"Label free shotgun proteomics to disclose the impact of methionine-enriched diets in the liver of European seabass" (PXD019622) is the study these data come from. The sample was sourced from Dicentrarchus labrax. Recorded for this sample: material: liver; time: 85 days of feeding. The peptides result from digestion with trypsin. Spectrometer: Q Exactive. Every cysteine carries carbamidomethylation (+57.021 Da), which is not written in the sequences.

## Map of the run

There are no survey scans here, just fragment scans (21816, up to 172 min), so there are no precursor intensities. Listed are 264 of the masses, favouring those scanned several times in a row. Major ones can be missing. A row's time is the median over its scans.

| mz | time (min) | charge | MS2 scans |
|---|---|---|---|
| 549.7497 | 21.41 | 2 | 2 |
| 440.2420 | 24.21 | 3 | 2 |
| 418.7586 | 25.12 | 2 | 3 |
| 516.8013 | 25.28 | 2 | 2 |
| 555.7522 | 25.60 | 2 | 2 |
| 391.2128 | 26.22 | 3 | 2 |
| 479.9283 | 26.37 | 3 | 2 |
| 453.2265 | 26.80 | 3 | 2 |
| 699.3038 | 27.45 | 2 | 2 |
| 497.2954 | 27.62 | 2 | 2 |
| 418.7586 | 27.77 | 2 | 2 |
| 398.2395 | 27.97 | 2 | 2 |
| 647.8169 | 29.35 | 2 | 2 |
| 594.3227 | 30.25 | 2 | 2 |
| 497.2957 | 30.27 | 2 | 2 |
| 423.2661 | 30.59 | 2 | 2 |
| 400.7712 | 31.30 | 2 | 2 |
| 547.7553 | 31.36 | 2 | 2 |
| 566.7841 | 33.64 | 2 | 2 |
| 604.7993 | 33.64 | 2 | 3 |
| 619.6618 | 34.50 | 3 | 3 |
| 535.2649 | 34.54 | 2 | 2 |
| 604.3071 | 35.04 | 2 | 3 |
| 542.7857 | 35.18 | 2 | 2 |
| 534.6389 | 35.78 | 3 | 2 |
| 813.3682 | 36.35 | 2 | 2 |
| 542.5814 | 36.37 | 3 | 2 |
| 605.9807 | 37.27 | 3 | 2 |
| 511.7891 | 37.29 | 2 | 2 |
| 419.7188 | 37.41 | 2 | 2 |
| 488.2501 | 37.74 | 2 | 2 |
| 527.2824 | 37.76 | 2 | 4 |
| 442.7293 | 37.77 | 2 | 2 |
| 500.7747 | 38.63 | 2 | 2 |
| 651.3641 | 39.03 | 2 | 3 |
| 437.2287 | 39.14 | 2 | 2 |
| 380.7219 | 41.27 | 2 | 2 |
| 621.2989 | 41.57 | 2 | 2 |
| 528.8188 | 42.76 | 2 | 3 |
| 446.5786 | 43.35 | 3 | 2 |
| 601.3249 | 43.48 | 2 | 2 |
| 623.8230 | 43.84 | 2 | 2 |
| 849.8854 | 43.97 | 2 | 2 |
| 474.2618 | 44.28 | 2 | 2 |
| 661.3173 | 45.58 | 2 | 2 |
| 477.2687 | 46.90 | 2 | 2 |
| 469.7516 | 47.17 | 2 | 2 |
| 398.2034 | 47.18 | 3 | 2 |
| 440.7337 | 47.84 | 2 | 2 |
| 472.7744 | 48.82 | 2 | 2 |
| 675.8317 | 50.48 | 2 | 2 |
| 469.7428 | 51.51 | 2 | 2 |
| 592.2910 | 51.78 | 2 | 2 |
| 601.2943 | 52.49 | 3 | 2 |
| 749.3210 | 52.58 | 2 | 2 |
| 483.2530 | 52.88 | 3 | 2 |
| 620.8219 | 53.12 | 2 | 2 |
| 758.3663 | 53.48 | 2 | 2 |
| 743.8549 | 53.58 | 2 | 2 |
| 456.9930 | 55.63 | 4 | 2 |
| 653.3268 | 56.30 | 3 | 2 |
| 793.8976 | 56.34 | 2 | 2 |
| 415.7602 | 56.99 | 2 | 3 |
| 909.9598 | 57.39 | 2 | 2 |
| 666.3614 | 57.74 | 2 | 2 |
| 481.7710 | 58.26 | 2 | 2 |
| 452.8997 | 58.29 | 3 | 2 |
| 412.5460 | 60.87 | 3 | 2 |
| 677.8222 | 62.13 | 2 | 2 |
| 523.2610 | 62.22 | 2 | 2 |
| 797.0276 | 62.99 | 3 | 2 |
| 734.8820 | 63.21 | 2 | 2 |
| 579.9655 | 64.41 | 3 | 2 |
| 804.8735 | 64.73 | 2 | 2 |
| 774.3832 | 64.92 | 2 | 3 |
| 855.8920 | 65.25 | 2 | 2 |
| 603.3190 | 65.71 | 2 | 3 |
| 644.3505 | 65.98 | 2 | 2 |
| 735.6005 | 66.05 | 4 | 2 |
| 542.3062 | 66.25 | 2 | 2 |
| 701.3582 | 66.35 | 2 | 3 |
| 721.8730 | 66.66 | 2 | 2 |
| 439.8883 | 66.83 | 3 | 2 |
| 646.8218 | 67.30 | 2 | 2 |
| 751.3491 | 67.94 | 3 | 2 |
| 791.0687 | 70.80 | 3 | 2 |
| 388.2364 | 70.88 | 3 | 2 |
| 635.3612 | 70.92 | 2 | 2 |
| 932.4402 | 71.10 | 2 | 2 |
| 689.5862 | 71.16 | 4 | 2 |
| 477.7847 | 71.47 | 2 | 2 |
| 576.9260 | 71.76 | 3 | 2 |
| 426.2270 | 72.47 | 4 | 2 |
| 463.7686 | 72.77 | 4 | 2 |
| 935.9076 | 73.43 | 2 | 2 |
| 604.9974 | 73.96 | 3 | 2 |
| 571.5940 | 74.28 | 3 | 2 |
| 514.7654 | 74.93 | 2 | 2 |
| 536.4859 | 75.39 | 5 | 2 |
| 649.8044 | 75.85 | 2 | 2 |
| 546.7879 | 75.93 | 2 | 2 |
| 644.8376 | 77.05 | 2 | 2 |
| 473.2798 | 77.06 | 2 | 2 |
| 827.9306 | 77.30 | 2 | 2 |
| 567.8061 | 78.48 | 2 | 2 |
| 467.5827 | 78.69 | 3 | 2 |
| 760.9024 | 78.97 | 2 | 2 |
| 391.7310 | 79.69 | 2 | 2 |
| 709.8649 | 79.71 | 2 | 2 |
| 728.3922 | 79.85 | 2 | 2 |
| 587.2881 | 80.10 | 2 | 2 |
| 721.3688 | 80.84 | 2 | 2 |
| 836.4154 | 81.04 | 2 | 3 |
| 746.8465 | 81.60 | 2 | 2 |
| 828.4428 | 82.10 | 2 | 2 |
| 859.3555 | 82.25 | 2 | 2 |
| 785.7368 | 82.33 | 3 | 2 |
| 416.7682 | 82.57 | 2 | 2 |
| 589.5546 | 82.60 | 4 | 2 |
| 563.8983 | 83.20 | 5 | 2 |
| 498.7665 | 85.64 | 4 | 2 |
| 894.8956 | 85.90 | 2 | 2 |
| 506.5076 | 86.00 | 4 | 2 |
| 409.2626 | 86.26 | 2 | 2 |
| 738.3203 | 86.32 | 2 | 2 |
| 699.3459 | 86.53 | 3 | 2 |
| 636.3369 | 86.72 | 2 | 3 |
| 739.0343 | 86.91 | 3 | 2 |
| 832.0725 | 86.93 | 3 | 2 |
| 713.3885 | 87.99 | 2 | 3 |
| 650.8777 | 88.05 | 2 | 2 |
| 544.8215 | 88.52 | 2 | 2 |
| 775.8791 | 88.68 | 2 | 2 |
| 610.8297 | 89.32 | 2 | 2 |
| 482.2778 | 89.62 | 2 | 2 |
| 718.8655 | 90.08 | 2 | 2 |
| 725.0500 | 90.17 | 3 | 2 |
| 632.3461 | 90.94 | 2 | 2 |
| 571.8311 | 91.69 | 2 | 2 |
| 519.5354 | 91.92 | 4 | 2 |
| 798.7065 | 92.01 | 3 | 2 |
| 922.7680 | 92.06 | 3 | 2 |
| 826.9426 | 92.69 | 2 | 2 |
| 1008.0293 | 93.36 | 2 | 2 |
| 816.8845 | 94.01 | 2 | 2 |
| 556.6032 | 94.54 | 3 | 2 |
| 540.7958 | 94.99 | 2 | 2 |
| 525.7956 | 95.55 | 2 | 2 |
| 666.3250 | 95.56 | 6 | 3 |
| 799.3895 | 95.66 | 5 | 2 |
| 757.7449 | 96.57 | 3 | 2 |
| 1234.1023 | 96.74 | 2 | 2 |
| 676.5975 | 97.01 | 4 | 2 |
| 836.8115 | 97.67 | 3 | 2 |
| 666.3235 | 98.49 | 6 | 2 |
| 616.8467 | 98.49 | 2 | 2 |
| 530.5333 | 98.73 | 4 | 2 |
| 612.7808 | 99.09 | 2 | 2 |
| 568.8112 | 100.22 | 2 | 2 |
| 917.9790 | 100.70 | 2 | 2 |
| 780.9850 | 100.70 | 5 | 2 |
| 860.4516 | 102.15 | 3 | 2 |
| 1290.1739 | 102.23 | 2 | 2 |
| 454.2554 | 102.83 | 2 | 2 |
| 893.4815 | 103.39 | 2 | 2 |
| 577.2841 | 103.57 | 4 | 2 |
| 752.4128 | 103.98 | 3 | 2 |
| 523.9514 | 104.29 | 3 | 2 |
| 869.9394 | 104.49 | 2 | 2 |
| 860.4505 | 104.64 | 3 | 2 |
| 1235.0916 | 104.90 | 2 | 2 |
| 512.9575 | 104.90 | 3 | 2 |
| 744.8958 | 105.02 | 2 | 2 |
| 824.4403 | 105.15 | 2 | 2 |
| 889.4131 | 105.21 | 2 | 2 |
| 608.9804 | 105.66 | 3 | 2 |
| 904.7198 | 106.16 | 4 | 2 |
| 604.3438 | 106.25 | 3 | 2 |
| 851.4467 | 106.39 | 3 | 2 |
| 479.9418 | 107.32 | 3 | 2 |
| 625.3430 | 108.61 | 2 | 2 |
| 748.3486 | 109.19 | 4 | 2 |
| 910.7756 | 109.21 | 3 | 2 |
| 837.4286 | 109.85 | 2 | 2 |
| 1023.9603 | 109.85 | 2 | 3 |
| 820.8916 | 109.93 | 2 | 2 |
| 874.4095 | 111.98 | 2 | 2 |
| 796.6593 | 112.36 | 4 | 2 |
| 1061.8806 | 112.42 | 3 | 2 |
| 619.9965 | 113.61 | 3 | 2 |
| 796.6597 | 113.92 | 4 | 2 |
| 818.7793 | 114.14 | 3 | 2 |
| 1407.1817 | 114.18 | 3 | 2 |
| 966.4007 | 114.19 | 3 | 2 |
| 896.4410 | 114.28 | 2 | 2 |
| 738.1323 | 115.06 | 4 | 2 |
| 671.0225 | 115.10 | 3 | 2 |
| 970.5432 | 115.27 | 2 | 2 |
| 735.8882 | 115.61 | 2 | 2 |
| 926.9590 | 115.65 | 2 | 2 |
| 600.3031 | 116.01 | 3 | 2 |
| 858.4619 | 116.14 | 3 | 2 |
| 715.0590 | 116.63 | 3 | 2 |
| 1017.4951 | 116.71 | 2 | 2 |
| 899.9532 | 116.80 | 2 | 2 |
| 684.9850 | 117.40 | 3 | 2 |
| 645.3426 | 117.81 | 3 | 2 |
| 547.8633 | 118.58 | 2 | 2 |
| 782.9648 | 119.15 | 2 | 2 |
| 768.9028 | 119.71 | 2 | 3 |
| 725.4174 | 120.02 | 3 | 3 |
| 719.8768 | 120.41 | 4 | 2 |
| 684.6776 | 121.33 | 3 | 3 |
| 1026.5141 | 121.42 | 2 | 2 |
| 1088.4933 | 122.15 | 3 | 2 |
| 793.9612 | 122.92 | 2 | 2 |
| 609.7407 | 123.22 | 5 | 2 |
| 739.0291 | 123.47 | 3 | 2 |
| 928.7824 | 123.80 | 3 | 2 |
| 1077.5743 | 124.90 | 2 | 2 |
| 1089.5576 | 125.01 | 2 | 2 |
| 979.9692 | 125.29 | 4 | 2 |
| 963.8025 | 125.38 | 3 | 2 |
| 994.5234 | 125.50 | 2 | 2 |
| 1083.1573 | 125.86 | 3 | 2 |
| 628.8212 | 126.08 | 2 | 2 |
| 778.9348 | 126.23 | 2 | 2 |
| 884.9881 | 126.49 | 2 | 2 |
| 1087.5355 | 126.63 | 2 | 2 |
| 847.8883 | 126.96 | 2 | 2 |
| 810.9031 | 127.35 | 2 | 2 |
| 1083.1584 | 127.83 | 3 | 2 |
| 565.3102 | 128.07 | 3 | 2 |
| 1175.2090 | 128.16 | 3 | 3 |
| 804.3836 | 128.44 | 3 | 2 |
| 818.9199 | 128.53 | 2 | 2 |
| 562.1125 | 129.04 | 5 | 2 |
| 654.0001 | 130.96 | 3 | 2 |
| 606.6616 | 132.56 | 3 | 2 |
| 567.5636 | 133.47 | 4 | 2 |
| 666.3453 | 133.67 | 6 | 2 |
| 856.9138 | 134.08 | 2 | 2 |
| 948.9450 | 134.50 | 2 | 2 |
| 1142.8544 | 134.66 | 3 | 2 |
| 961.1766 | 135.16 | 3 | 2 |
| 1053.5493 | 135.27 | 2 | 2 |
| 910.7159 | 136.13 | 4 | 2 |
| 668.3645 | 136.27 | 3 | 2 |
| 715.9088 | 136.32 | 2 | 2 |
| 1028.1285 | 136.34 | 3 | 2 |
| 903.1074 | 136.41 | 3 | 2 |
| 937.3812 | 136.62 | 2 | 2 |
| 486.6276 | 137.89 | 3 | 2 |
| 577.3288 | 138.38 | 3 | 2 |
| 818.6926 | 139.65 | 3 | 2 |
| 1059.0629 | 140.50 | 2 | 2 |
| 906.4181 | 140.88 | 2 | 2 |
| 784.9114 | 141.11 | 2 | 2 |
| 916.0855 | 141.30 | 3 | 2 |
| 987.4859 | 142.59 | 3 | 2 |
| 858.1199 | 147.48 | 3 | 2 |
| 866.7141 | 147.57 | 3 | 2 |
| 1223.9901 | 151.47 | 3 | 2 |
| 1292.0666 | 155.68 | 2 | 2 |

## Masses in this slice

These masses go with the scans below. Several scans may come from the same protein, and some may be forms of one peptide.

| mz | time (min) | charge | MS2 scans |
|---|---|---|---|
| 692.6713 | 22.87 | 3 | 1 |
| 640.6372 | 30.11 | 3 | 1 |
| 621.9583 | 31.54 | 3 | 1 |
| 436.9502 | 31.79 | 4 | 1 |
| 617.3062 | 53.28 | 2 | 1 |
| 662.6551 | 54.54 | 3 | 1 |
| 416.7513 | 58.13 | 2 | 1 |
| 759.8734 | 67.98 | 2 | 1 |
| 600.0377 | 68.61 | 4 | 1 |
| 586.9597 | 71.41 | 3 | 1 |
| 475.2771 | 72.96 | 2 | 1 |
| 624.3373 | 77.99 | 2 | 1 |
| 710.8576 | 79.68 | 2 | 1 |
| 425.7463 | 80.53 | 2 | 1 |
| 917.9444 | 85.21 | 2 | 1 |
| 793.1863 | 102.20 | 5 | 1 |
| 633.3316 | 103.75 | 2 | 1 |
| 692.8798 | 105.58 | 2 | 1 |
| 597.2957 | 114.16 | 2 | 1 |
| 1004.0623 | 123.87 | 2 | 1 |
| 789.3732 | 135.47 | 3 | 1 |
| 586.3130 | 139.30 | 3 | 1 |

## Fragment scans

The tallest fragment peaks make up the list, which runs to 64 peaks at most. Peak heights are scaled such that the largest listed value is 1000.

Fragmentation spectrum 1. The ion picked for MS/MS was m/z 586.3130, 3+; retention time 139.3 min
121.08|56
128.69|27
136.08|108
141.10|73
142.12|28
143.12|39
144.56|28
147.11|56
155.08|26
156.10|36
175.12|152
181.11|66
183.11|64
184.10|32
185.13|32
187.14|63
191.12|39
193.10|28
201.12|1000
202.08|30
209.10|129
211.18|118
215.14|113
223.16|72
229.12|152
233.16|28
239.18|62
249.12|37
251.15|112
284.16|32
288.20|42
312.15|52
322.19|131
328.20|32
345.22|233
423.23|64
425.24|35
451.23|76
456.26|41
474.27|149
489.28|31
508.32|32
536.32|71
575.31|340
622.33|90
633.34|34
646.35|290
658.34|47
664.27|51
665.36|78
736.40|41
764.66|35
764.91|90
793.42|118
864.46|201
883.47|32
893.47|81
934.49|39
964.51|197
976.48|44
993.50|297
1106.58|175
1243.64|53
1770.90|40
Labelled peaks: y1 175.12, y2 288.20, y3 345.22, y4 474.27, y5 575.31, y6 646.35, y7 793.42, y8 864.46, y9 993.50, y10 1106.58, y11 1243.64, y11 2+ 622.33, y14 2+ 764.91, b2 229.12, b8 893.47, b9 964.51, y3-NH3 328.20, y4-H2O 456.26, b3-H2O 312.15, b4-H2O 425.24, b6-H2O 633.34, a2 201.12, int(AH-CO) 181.11, int(LA) 185.13, int(LT-CO) 187.14, int(AH) 209.10, int(LT) 215.14, int(HL-CO) 223.16, int(HL) 251.15, int(LAH) 322.19, int(TLAH) 423.23, int(AHLE) 451.23
Proposed sequence: DLTLAHLEAFATEGLR [high]
Source protein: Phospholipid-transporting ATPase (atp8a2, A0A8C4EJH2)

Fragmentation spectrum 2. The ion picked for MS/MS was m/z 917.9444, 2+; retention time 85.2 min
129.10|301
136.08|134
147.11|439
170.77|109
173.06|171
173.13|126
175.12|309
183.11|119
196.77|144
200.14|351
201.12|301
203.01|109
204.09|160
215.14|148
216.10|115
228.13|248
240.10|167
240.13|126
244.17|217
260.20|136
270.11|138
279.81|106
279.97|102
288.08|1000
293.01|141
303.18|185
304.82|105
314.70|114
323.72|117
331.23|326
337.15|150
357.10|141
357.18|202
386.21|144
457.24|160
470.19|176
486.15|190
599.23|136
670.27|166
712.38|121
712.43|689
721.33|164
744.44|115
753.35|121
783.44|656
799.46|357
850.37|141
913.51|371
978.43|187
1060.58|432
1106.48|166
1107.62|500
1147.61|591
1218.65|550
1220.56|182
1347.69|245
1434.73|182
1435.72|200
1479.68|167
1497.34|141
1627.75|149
Labelled peaks: y1 147.11, y2 260.20, y3 331.23, y7 712.43, y8 799.46, y9 913.51, y10 1060.58, y11 1147.61, y12 1218.65, y13 1347.69, y14 1434.73, b2 173.06, b3 288.08, y1-H2O 129.10, b5-H2O 470.19, b6-H2O 599.23, b7-H2O 670.27, int(LS-CO) 173.13, int(LS-H2O) 183.11, int(LS) 201.12, int(GVA) 228.13
Proposed sequence: DGDLSEASFNSPQGVAIK [high]
Source protein: NHL repeat-containing protein 2 (A0A8C4DE57)

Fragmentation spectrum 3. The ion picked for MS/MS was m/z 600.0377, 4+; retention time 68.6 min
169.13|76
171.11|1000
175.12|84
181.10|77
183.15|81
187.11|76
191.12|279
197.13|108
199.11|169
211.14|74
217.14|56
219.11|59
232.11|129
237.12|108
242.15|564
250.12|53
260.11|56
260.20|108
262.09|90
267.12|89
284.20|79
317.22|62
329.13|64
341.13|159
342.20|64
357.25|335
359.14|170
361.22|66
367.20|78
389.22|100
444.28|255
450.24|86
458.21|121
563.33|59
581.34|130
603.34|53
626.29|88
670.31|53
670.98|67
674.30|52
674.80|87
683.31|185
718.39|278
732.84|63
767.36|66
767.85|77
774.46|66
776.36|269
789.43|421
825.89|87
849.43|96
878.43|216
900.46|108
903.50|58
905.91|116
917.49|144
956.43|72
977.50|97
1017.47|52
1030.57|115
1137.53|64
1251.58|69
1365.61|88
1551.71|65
Labelled peaks: y2 260.20, y3 357.25, y4 444.28, y5 581.34, y6 718.39, y7 878.43, y8 977.50, y9 1137.53, y10 1251.58, y10 2+ 626.29, y11 1365.61, y11 2+ 683.31, y12 2+ 732.84, y13 1551.71, y13 2+ 776.36, y14 2+ 825.89, y15 2+ 905.91, y16 2+ 956.43, y17 3+ 670.31, b2 171.11, b3 242.15, b4 389.22, y5-H2O 563.33, y11-H2O 2+ 674.30, y11-NH3 2+ 674.80, y13-H2O 2+ 767.36, y13-NH3 2+ 767.85, a4 361.22, int(PT-H2O) 181.10, int(PL-CO) 183.15, int(VS) 187.11, int(AF-CO) 191.12, int(PT) 199.11, int(PL) 211.14, int(AF) 219.11, int(CV-CO) 232.11, int(CV) 260.11, int(TC) 262.09, int(PTC-H2O) 341.13, int(PTC) 359.14, int(PTCV) 458.21
Proposed sequence: GIAFPTCVSVNNCVCHHSPLK [high]
Source protein: Proliferation-associated 2G4, b (A0A8C4ETN3)
Another precursor seems to contribute: AVLQAAQMAGLK [z=2] - b3 284.20, y3 317.22, y8 789.43, y9 917.49, y10 1030.57

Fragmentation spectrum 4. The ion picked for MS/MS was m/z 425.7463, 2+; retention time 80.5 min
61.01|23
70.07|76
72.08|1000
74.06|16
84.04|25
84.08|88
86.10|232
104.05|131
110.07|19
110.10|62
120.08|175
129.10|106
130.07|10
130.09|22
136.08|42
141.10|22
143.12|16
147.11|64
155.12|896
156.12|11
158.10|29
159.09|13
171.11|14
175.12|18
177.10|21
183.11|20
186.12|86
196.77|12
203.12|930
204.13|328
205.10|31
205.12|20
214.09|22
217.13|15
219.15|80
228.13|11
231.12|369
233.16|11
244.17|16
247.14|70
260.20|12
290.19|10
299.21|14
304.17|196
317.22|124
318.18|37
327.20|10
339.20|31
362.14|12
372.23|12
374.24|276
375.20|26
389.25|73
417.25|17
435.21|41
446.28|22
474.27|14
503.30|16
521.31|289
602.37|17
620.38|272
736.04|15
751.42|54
Labelled peaks: y1 147.11, y2 204.13, y3 317.22, y4 374.24, y5 521.31, y6 620.38, y7 751.42, b2 231.12, y1-H2O 129.10, y1-NH3 130.09, y2-H2O 186.12, y3-H2O 299.21, a2 203.12, int(GL-CO) 143.12, int(GL) 171.11, int(FG-CO) 177.10, int(FG) 205.10, int(VF-CO) 219.15, int(GLG) 228.13, int(VF) 247.14, int(VFG) 304.17, int(FGL) 318.18, int(FGLG) 375.20, int(VFGL) 417.25, int(MVFG) 435.21, V immonium 72.08, K-NH3 immonium 84.08, L/I immonium 86.10, M immonium 104.05, F immonium 120.08
Proposed sequence: VMVFGLGK [high]
Source protein: Cytochrome P450 1A1 (cyp1a1, P79716)

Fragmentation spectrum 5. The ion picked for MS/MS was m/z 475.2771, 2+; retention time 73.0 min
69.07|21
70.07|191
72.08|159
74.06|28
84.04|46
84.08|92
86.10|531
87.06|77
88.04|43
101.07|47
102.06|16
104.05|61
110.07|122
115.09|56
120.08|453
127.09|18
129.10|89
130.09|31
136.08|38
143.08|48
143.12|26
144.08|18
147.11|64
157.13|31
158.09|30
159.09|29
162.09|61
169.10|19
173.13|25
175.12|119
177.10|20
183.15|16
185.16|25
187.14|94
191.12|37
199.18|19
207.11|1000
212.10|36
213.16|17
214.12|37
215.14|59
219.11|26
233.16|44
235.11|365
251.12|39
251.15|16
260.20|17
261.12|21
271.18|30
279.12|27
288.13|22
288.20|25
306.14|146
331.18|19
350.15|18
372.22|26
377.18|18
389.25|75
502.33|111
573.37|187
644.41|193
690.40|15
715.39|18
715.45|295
Labelled peaks: y1 175.12, y2 288.20, y3 389.25, y4 502.33, y5 573.37, y6 644.41, y7 715.45, b2 235.11, b3 306.14, b4 377.18, y1-NH3 158.09, y2-NH3 271.18, y3-NH3 372.22, b3-H2O 288.13, a2 207.11, int(AA-CO) 115.09, int(AA) 143.08, int(IT-CO) 187.14, int(FA-CO) 191.12, int(AAA) 214.12, int(IT) 215.14, int(FA) 219.11, T immonium 74.06, L/I immonium 86.10, F immonium 120.08
Proposed sequence: SFAAAITLR [high]
Source protein: C2H2-type domain-containing protein (si:ch211-198a12.6, A0A8P4G6D4)

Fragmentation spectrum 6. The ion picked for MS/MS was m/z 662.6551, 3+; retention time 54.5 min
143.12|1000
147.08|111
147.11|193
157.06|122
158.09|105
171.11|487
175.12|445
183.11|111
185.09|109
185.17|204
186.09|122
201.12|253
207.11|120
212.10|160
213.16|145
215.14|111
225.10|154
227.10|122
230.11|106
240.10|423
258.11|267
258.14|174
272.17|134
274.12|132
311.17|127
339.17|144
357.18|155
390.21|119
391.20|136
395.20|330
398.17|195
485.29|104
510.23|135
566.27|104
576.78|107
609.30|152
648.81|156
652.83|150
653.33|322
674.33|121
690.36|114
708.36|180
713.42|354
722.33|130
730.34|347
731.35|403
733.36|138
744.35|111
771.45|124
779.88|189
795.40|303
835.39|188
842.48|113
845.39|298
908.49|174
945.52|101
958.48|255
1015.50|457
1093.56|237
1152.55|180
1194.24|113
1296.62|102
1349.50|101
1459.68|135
Labelled peaks: y1 175.12, y5 674.33, y6 731.35, y7 845.39, y8 958.48, y9 1015.50, y10 1152.55, y10 2+ 576.78, y12 1296.62, y12 2+ 648.81, y13 1459.68, y13 2+ 730.34, y14 2+ 779.88, b2 171.11, y1-NH3 158.09, y6-H2O 2+ 357.18, y15-NH3 2+ 835.39, a2 143.12, int(SH) 225.10, int(PE) 227.10, int(EQ-CO) 230.11, int(EQ-H2O) 240.10, int(EQ) 258.11, int(CL) 274.12, int(QVY) 391.20, int(SHGL) 395.20, int(NGPE) 398.17
Proposed sequence: AVEQVYGSHGLNGPECLR [high]
Source protein: Dynactin subunit 1 (LOC127379281, A0A8C4EDC8)

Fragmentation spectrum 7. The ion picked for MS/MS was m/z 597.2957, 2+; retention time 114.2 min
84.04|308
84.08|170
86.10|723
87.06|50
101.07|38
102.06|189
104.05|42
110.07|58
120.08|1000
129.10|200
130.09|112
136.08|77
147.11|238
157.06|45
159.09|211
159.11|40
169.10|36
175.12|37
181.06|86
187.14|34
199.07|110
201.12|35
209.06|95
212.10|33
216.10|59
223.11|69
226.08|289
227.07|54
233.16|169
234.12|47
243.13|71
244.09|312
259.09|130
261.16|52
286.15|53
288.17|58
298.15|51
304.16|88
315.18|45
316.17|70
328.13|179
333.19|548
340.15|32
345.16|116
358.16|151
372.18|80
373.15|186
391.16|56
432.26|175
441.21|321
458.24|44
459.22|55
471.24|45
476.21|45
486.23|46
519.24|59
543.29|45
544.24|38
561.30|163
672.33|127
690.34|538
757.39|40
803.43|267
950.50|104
Labelled peaks: y1 147.11, y2 333.19, y3 432.26, y4 561.30, y5 690.34, y6 803.43, y7 950.50, b2 244.09, b3 391.16, y1-H2O 129.10, y1-NH3 130.09, y2-H2O 315.18, y2-NH3 316.17, y4-H2O 543.29, y5-H2O 672.33, b2-H2O 226.08, b2-NH3 227.07, b3-H2O 373.15, b4-H2O 486.23, a1 102.06, a2 216.10, int(FI-CO) 233.16, int(IE) 243.13, int(EE) 259.09, int(FI) 261.16, int(VW) 286.15, int(EEV-H2O) 340.15, int(EEV) 358.16, int(IEE) 372.18, int(IEEV) 471.24, int(FIEE) 519.24, int(EEVW) 544.24, E-H2O immonium 84.04, K-NH3 immonium 84.08, L/I immonium 86.10, N immonium 87.06, F immonium 120.08, W immonium 159.09
Proposed sequence: ENFIEEVWK [high]
Source protein: Valine--tRNA ligase (A0A8P4G0H1)

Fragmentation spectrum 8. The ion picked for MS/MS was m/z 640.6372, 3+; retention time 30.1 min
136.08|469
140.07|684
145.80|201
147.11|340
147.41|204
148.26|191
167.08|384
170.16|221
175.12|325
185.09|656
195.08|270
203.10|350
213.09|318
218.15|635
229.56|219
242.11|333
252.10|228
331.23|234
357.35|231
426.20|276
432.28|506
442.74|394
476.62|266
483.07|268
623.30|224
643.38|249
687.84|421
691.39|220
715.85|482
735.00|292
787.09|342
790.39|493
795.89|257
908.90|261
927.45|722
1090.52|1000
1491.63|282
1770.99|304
Labelled peaks: y1 147.11, y2 218.15, y3 331.23, y4 432.28, y7 790.39, y8 927.45, y9 1090.52, y13 2+ 715.85, b2-H2O 213.09, a2 203.10, int(PS-H2O) 167.08, int(PS) 185.09, int(GPS) 242.11, Y immonium 136.08
Proposed sequence: ETTGTGPSVYHENDTIAK [fairly high]
Source protein: VPS26, retromer complex component B (A0A8P4GUD3)

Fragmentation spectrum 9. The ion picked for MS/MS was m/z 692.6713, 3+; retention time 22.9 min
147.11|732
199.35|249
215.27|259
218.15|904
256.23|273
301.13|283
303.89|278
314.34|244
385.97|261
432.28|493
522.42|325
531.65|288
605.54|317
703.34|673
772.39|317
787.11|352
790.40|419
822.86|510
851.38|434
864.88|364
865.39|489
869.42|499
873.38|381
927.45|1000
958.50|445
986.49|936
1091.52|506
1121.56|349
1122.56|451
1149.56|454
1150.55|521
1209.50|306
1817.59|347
Compared with scan 8, the neutral mass is about 156.10 Da heavier. Shared peaks include that scan's y1, y2, y4, y7 and y8.
Labelled peaks: y1 147.11, y2 218.15, y4 432.28, y7 790.40, y8 927.45, b7 703.34, b10 986.49, b11 1149.56, b15 2+ 822.86, b16 2+ 873.38, y7-H2O 772.39, b9-H2O 869.42, b16-NH3 2+ 864.88, a10 958.50, a11 1121.56, int(YH) 301.13, b16-NH3 2+ M+1 865.39, a11 M+1 1122.56, b11 M+1 1150.55
Proposed sequence: RETTGTGPSVYHENDTIAK [fairly high]
Source protein: VPS26, retromer complex component B (A0A8P4GUD3)

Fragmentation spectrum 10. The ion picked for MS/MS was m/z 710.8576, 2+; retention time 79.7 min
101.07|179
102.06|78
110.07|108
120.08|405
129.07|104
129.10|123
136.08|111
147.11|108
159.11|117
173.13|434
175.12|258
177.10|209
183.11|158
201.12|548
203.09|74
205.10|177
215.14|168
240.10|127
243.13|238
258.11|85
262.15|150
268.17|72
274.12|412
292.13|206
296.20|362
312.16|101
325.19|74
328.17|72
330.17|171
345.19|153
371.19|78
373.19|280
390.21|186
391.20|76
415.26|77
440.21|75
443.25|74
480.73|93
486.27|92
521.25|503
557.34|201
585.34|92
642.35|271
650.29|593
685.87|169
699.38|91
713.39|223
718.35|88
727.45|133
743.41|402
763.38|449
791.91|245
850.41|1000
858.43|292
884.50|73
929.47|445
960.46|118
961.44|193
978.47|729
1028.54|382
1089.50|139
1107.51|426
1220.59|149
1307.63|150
Labelled peaks: y1 175.12, y2 262.15, y3 390.21, y4 521.25, y5 650.29, y6 763.38, y7 850.41, y8 978.47, y9 1107.51, y10 1220.59, y11 1307.63, b2 201.12, b4 443.25, y3-NH3 373.19, y8-H2O 960.46, y8-NH3 961.44, y8-H2O 2+ 480.73, y9-H2O 1089.50, b2-H2O 183.11, b3-H2O 296.20, a2 173.13, a4 415.26, int(LE-CO) 215.14, int(EQ-H2O) 240.10, int(LE) 243.13, int(EQ) 258.11, int(SLE-H2O) 312.16, int(SLE) 330.17, int(LEQ) 371.19, Q immonium 101.07, E immonium 102.06
Proposed sequence: ISLEQSLEMQSR [high]
Source protein: Serine hydrolase like (A0A8C4GNX5)
Another precursor seems to contribute: GFSVVADTPELQR [z=2] - b2 205.10, b3 292.13, b4 391.20, y5 642.35, y6 743.41, y7 858.43, y8 929.47, y9 1028.54

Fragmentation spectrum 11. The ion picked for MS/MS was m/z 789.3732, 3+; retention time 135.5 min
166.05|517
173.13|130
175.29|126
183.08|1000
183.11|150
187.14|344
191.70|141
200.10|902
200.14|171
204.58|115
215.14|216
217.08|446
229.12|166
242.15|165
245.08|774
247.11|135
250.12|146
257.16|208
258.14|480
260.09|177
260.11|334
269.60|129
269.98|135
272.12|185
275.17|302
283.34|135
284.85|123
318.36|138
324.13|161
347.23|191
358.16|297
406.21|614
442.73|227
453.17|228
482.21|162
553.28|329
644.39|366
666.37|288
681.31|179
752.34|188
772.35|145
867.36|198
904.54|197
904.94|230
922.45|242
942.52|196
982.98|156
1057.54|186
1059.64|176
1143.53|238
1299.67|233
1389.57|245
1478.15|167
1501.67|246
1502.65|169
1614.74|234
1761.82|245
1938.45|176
Labelled peaks: y2 275.17, y3 406.21, y4 553.28, y5 666.37, y7 942.52, y8 1057.54, y10 1299.67, y14 2+ 904.94, y16 2+ 982.98, b2 200.10, y2-H2O 257.16, y2-NH3 258.14, b2-NH3 183.08, int(SDG) 260.09, int(DGV) 272.12, int(GEH) 324.13, int(EID) 358.16, int(GEHE) 453.17
Proposed sequence: AQSDGVWGEHEIDYILFMQK [high]
Source protein: isopentenyl-diphosphate Delta-isomerase (idi1, A0A8P4G3Q9)

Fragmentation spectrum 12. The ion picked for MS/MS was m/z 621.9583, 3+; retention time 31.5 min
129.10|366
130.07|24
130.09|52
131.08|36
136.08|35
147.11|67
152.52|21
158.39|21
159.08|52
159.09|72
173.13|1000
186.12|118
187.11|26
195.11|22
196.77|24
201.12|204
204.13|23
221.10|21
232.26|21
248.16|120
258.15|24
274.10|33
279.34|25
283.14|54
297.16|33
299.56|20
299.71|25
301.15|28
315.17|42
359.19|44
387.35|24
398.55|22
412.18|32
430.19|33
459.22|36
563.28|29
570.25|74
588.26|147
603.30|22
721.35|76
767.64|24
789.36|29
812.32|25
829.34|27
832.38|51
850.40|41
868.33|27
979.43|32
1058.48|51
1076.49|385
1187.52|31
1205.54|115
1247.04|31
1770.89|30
Labelled peaks: y1 147.11, y2 248.16, y4 563.28, y6 721.35, y7 850.40, y8 979.43, y9 1076.49, y10 1205.54, y15 2+ 832.38, b2 201.12, b4 359.19, y1-H2O 129.10, y1-NH3 130.09, y9-H2O 1058.48, y10-H2O 1187.52, a2 173.13, int(SA-CO) 131.08, int(SA) 159.08, int(GK) 186.12, int(VS) 187.11, int(KE) 258.15, int(SAD) 274.10, int(GKE-H2O) 297.16, int(DGK) 301.15, int(GKE) 315.17, int(DGKE) 430.19, W immonium 159.09
Proposed sequence: TVSADGKEPEEGTWETK [high]
Source protein: LYRIC protein (A0A8C4DX50)

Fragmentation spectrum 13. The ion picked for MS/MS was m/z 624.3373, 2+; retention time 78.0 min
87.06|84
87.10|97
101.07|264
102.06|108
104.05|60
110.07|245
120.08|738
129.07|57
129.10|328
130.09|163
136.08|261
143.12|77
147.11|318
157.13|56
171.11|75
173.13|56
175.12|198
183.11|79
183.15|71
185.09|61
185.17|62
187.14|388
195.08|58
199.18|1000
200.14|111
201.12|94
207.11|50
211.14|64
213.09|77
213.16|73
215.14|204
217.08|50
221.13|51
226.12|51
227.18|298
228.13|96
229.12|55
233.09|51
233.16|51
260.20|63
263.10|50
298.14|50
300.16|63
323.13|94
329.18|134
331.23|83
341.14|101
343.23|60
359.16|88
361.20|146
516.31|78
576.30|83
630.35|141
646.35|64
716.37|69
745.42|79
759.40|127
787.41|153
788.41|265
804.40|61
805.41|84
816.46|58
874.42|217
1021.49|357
Labelled peaks: y1 147.11, y2 260.20, y3 331.23, y5 516.31, y6 630.35, y7 759.40, y8 874.42, y9 1021.49, b2 227.18, y1-H2O 129.10, y1-NH3 130.09, a2 199.18, N immonium 87.06, Q immonium 101.07, E immonium 102.06, F immonium 120.08
Proposed sequence: LLFDENGQALK [high]
Source protein: Translation initiation factor IF-2, mitochondrial (mtif2, A0A8C4H8I5)

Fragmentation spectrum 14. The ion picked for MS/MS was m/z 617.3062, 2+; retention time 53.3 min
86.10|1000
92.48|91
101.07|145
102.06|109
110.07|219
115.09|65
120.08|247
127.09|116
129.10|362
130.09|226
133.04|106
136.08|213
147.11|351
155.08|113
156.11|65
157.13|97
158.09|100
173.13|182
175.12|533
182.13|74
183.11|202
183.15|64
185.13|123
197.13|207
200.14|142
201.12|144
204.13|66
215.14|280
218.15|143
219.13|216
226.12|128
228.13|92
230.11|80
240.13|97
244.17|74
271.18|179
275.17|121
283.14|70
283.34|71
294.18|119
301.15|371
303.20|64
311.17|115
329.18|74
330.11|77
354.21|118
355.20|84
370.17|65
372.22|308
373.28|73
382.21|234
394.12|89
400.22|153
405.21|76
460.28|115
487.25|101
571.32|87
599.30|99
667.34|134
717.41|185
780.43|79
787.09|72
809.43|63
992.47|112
Labelled peaks: no assignments
Proposed sequence: no confident match

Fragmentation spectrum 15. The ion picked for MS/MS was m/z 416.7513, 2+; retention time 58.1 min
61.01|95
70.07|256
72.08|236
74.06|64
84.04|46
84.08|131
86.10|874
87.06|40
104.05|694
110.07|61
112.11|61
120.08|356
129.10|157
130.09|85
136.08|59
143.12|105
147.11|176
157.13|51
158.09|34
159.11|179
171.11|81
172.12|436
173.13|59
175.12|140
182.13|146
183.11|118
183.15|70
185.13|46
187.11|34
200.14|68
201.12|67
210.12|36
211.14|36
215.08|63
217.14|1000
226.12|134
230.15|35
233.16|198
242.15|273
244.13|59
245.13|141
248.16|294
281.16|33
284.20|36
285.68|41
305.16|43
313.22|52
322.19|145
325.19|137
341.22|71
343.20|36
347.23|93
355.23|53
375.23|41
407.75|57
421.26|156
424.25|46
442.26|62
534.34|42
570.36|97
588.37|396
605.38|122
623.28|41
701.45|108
Labelled peaks: y1 147.11, y2 248.16, y3 347.23, y6 588.37, y7 701.45, b2 245.13, y1-H2O 129.10, y1-NH3 130.09, y2-H2O 230.15, y4-NH3 2+ 201.12, y6-H2O 570.36, y6-H2O 2+ 285.68, a2 217.14, precursor-H2O 2+ 407.75, int(LG-CO) 143.12, int(LA-CO) 157.13, int(LG) 171.11, int(LA) 185.13, int(GLA) 242.15, int(LGL) 284.20, int(GLAV) 341.22, int(LGLA) 355.23, V immonium 72.08, T immonium 74.06, K-NH3 immonium 84.08, L/I immonium 86.10, M immonium 104.05
Proposed sequence: MLGLAVTK [high]
Source protein: Prohibitin (phb2b, A0A8C4EUT0)

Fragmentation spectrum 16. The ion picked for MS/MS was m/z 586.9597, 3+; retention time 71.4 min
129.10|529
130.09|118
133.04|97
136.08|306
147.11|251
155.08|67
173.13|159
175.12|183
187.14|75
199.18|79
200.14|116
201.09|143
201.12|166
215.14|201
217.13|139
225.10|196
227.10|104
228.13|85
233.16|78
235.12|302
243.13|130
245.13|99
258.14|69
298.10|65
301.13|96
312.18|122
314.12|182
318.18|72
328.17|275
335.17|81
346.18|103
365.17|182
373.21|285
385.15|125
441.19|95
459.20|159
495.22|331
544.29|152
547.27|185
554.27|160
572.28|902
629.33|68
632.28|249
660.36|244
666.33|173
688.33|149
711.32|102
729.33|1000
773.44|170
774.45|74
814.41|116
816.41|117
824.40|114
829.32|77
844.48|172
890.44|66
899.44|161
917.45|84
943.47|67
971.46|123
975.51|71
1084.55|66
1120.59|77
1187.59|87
Labelled peaks: y1 147.11, y4 495.22, y5 632.28, y6 729.33, y6 2+ 365.17, y8 943.47, y10 1187.59, b2 225.10, b4 459.20, b5 572.28, b6 2+ 335.17, b8 917.45, y1-H2O 129.10, y1-NH3 130.09, y6-H2O 711.32, y7-H2O 824.40, b4-H2O 441.19, b5-H2O 554.27, b8-H2O 899.44, a5 544.29, int(TI-CO) 187.14, int(TI) 215.14, int(PF-CO) 217.13, int(PH) 235.12, int(PF) 245.13, int(HC) 298.10, int(PFT-H2O) 328.17, int(PFT) 346.18, C(cam) immonium 133.04
Proposed sequence: HSSFLPFTIPHCTSK [high]
Source protein: Cytochrome P450 1A1 (cyp1a1, P79716)

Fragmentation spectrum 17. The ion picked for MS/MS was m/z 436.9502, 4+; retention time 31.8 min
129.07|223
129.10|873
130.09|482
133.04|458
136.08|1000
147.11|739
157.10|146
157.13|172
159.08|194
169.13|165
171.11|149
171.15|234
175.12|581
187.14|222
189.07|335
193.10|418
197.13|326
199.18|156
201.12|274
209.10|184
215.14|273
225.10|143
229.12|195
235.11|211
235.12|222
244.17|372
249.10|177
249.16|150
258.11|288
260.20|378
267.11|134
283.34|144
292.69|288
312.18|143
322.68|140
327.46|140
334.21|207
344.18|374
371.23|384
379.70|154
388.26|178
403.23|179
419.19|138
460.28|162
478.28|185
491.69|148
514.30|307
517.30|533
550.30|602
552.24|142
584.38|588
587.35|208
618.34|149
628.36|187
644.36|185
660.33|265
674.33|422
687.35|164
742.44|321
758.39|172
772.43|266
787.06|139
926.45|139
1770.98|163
Labelled peaks: y1 147.11, y2 260.20, y4 460.28, y5 517.30, y6 618.34, b2 229.12, b5 552.24, b8 3+ 327.46, y1-H2O 129.10, y1-NH3 130.09, y3-H2O 371.23, a2 201.12, int(GAE) 258.11, C(cam) immonium 133.04
Proposed sequence: VEHGEMHCFTGAEIK [high]
Source protein: C2H2-type domain-containing protein (si:ch211-198a12.6, A0A8P4G6D4)

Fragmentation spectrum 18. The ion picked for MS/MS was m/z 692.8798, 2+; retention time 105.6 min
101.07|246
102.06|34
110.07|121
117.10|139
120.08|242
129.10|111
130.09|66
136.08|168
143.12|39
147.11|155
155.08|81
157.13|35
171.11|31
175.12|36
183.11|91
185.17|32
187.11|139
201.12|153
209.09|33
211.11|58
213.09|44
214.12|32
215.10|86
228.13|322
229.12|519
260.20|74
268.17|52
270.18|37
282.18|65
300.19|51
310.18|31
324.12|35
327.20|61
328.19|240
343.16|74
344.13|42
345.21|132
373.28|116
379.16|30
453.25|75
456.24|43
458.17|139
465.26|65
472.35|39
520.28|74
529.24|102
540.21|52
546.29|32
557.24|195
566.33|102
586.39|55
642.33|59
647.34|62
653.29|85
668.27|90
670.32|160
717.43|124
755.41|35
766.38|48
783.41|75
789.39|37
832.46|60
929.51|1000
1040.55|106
Labelled peaks: y1 147.11, y2 260.20, y3 373.28, y4 472.35, y5 586.39, y6 717.43, y7 832.46, y8 929.51, y8 2+ 465.26, b2 229.12, b3 328.19, b4 456.24, y1-H2O 129.10, y1-NH3 130.09, y9-NH3 1040.55, y9-H2O 2+ 520.28, b2-H2O 211.11, b3-H2O 310.18, a2 201.12, a3 300.19, int(DV-CO) 187.11, int(PD) 213.09, int(NV) 214.12, int(DV) 215.10, int(VQ) 228.13, int(NVL) 327.20, int(DVQ) 343.16, int(PDM) 344.13, int(PDMN) 458.17, int(PDMNV) 557.24, int(PDMNVL) 670.32, Q immonium 101.07
Proposed sequence: LDVQPDMNVLLK [high]
Source protein: Serpin peptidase inhibitor, clade G (C1 inhibitor), member 1 (serping1, A0A8C4IUI1)

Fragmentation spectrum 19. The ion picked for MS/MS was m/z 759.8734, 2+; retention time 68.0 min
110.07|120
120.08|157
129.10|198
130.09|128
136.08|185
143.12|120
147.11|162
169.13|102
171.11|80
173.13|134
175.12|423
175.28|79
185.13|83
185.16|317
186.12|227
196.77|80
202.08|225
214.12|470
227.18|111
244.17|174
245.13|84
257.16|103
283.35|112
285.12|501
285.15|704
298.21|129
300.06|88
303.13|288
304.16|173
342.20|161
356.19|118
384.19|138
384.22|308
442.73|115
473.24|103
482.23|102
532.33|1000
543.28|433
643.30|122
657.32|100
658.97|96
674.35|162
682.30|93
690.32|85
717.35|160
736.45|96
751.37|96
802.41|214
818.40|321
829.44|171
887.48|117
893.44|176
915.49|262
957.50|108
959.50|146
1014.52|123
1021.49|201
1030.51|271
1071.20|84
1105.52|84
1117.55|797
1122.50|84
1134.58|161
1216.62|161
Labelled peaks: y1 175.12, y2 304.16, y5 674.35, y6 802.41, y7 915.49, y8 1030.51, y9 1117.55, y10 1216.62, b2 202.08, b3 303.13, y5-NH3 657.32, b3-H2O 285.12, b4-H2O 384.19
Proposed sequence: SNTVSDLQQLEER [high]
Source protein: Serpin peptidase inhibitor, clade G (C1 inhibitor), member 1 (serping1, A0A8C4IUI1)

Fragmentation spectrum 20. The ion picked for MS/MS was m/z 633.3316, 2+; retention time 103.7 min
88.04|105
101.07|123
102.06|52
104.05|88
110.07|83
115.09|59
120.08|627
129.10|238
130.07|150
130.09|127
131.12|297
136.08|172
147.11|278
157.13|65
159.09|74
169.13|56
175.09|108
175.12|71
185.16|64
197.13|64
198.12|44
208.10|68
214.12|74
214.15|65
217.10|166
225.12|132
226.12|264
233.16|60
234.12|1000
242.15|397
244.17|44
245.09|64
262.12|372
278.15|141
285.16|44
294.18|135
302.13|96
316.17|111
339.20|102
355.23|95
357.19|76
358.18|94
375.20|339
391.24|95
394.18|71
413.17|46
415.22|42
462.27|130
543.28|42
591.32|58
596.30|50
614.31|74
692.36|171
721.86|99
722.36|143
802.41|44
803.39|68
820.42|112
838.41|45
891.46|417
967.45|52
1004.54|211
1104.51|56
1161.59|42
Labelled peaks: y1 147.11, y3 394.18, y1-H2O 129.10, y1-NH3 130.09, a1 101.07, D immonium 88.04, F immonium 120.08
Proposed sequence: QAFLDLALSCK [low]; alternatively FNGLSVAEVMAK [very low]
Different peptides fit this precursor.
Source protein: Phospholipid-transporting ATPase (atp8a2, A0A8C4EJH2), if the peptide is right

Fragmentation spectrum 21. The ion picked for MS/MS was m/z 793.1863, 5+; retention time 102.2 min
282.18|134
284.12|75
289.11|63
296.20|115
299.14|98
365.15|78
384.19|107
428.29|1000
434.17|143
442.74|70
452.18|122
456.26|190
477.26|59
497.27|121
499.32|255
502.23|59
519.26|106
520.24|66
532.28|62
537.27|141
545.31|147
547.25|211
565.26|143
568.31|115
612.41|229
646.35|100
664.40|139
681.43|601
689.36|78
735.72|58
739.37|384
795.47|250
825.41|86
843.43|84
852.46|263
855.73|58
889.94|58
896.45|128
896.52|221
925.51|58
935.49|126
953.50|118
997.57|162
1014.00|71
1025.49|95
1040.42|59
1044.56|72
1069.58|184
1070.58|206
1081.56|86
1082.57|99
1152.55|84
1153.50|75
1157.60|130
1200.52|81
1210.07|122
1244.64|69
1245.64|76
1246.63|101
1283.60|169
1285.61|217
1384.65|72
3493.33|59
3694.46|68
Labelled peaks: y5 545.31, y6 646.35, y8 896.45, y9 1025.49, y11 1285.61, y15 2+ 889.94, y17 2+ 1014.00, y21 3+ 855.73, b4 456.26, b7 739.37, b8 852.46, b9 953.50, b9 2+ 477.26, b10 1081.56, b9-H2O 935.49, b10-H2O 2+ 532.28, a9 925.51, int(PGE) 284.12, b10 M+1 1082.57
Proposed sequence: DLARPGEITQSQTFDFEFTHVEKPYESYTGQNVK [low]; alternatively DLARPGELTQSQTFDFEFTHVEKPYESYTGQNVK [very low]
Leucine and isoleucine cannot be told apart here.
Source protein: VPS26, retromer complex component B (A0A8P4GUD3)

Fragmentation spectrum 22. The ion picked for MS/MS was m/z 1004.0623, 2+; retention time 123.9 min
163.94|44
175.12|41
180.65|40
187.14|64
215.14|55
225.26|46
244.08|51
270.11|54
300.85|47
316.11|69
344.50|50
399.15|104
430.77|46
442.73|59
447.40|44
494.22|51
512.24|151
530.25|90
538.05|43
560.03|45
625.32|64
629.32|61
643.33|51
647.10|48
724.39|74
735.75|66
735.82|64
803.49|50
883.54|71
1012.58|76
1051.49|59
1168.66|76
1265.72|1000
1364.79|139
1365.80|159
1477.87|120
Labelled peaks: y1 175.12, y8 883.54, y9 1012.58, y12 1265.72, y13 1364.79, y14 1477.87, b3 316.11, b5 530.25, b6 643.33, b4-H2O 399.15, b5-H2O 512.24, b6-H2O 625.32, b7-H2O 724.39, int(TI-CO) 187.14, int(TI) 215.14, y13 M+1 1365.80
Proposed sequence: EGETIIVPGVEGPIVTQIR [fairly high]
Source protein: Eukaryotic translation initiation factor 5B (eif5b, A0A8C4DPE4)

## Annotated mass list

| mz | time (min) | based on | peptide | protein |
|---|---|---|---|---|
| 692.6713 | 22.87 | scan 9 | RETTGTGPSVYHENDTIAK | VPS26, retromer complex component B (A0A8P4GUD3) |
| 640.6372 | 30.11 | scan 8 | ETTGTGPSVYHENDTIAK | VPS26, retromer complex component B (A0A8P4GUD3) |
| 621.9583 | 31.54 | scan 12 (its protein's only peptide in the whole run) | TVSADGKEPEEGTWETK | LYRIC protein (A0A8C4DX50) (rests on one peptide) |
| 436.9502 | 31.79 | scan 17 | VEHGEMHCFTGAEIK | si:ch211-198a12.6 |
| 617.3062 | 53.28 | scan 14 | no label | - |
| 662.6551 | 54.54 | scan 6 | AVEQVYGSHGLNGPECLR | Dynactin subunit 1 (A0A8C4EDC8) |
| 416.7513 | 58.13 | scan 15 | MLGLAVTK | phb2b |
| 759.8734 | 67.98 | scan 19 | SNTVSDLQQLEER | serping1 |
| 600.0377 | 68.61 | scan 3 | GIAFPTCVSVNNCVCHHSPLK | Proliferation-associated 2G4, b (A0A8C4ETN3) |
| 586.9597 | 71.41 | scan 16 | HSSFLPFTIPHCTSK | cyp1a1 |
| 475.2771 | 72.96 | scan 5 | SFAAAITLR | si:ch211-198a12.6 |
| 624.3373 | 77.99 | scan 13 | LLFDENGQALK | mtif2 |
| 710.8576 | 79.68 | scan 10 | ISLEQSLEMQSR | Serine hydrolase like (A0A8C4GNX5) |
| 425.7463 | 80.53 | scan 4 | VMVFGLGK | cyp1a1 |
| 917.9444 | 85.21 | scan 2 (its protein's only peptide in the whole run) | DGDLSEASFNSPQGVAIK | NHL repeat-containing protein 2 (A0A8C4DE57) (rests on one peptide) |
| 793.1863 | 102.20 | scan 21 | DLARPGEITQSQTFDFEFTHVEKPYESYTGQNVK (I or L uncertain) | VPS26, retromer complex component B (A0A8P4GUD3) |
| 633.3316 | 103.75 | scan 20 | QAFLDLALSCK (only a guess) | atp8a2, if the peptide is right |
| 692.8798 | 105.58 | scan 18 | LDVQPDMNVLLK | serping1 |
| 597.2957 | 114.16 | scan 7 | ENFIEEVWK | Valine--tRNA ligase (A0A8P4G0H1) |
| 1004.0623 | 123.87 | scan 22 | EGETIIVPGVEGPIVTQIR | eif5b |
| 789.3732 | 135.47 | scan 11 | AQSDGVWGEHEIDYILFMQK | idi1 |
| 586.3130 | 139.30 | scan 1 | DLTLAHLEAFATEGLR | atp8a2 |

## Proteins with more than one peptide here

- Scans 4 and 16: 2 peptides of Cytochrome P450 1A1 (cyp1a1, P79716). These scans cover residues 384-398 and 454-461 of its 520 residues.
- Scans 5 and 17: 2 peptides of C2H2-type domain-containing protein (si:ch211-198a12.6, A0A8P4G6D4). These scans cover residues 83-97 and 239-247 of its 551 residues.
- Scans 8, 9 and 21: 3 peptides of VPS26, retromer complex component B (A0A8P4GUD3). These scans cover residues 92-125 and 204-222 of its 325 residues.
- Scans 18 and 19: 2 peptides of Serpin peptidase inhibitor, clade G (C1 inhibitor), member 1 (serping1, A0A8C4IUI1). These scans cover residues 461-473 and 503-514 of its 598 residues.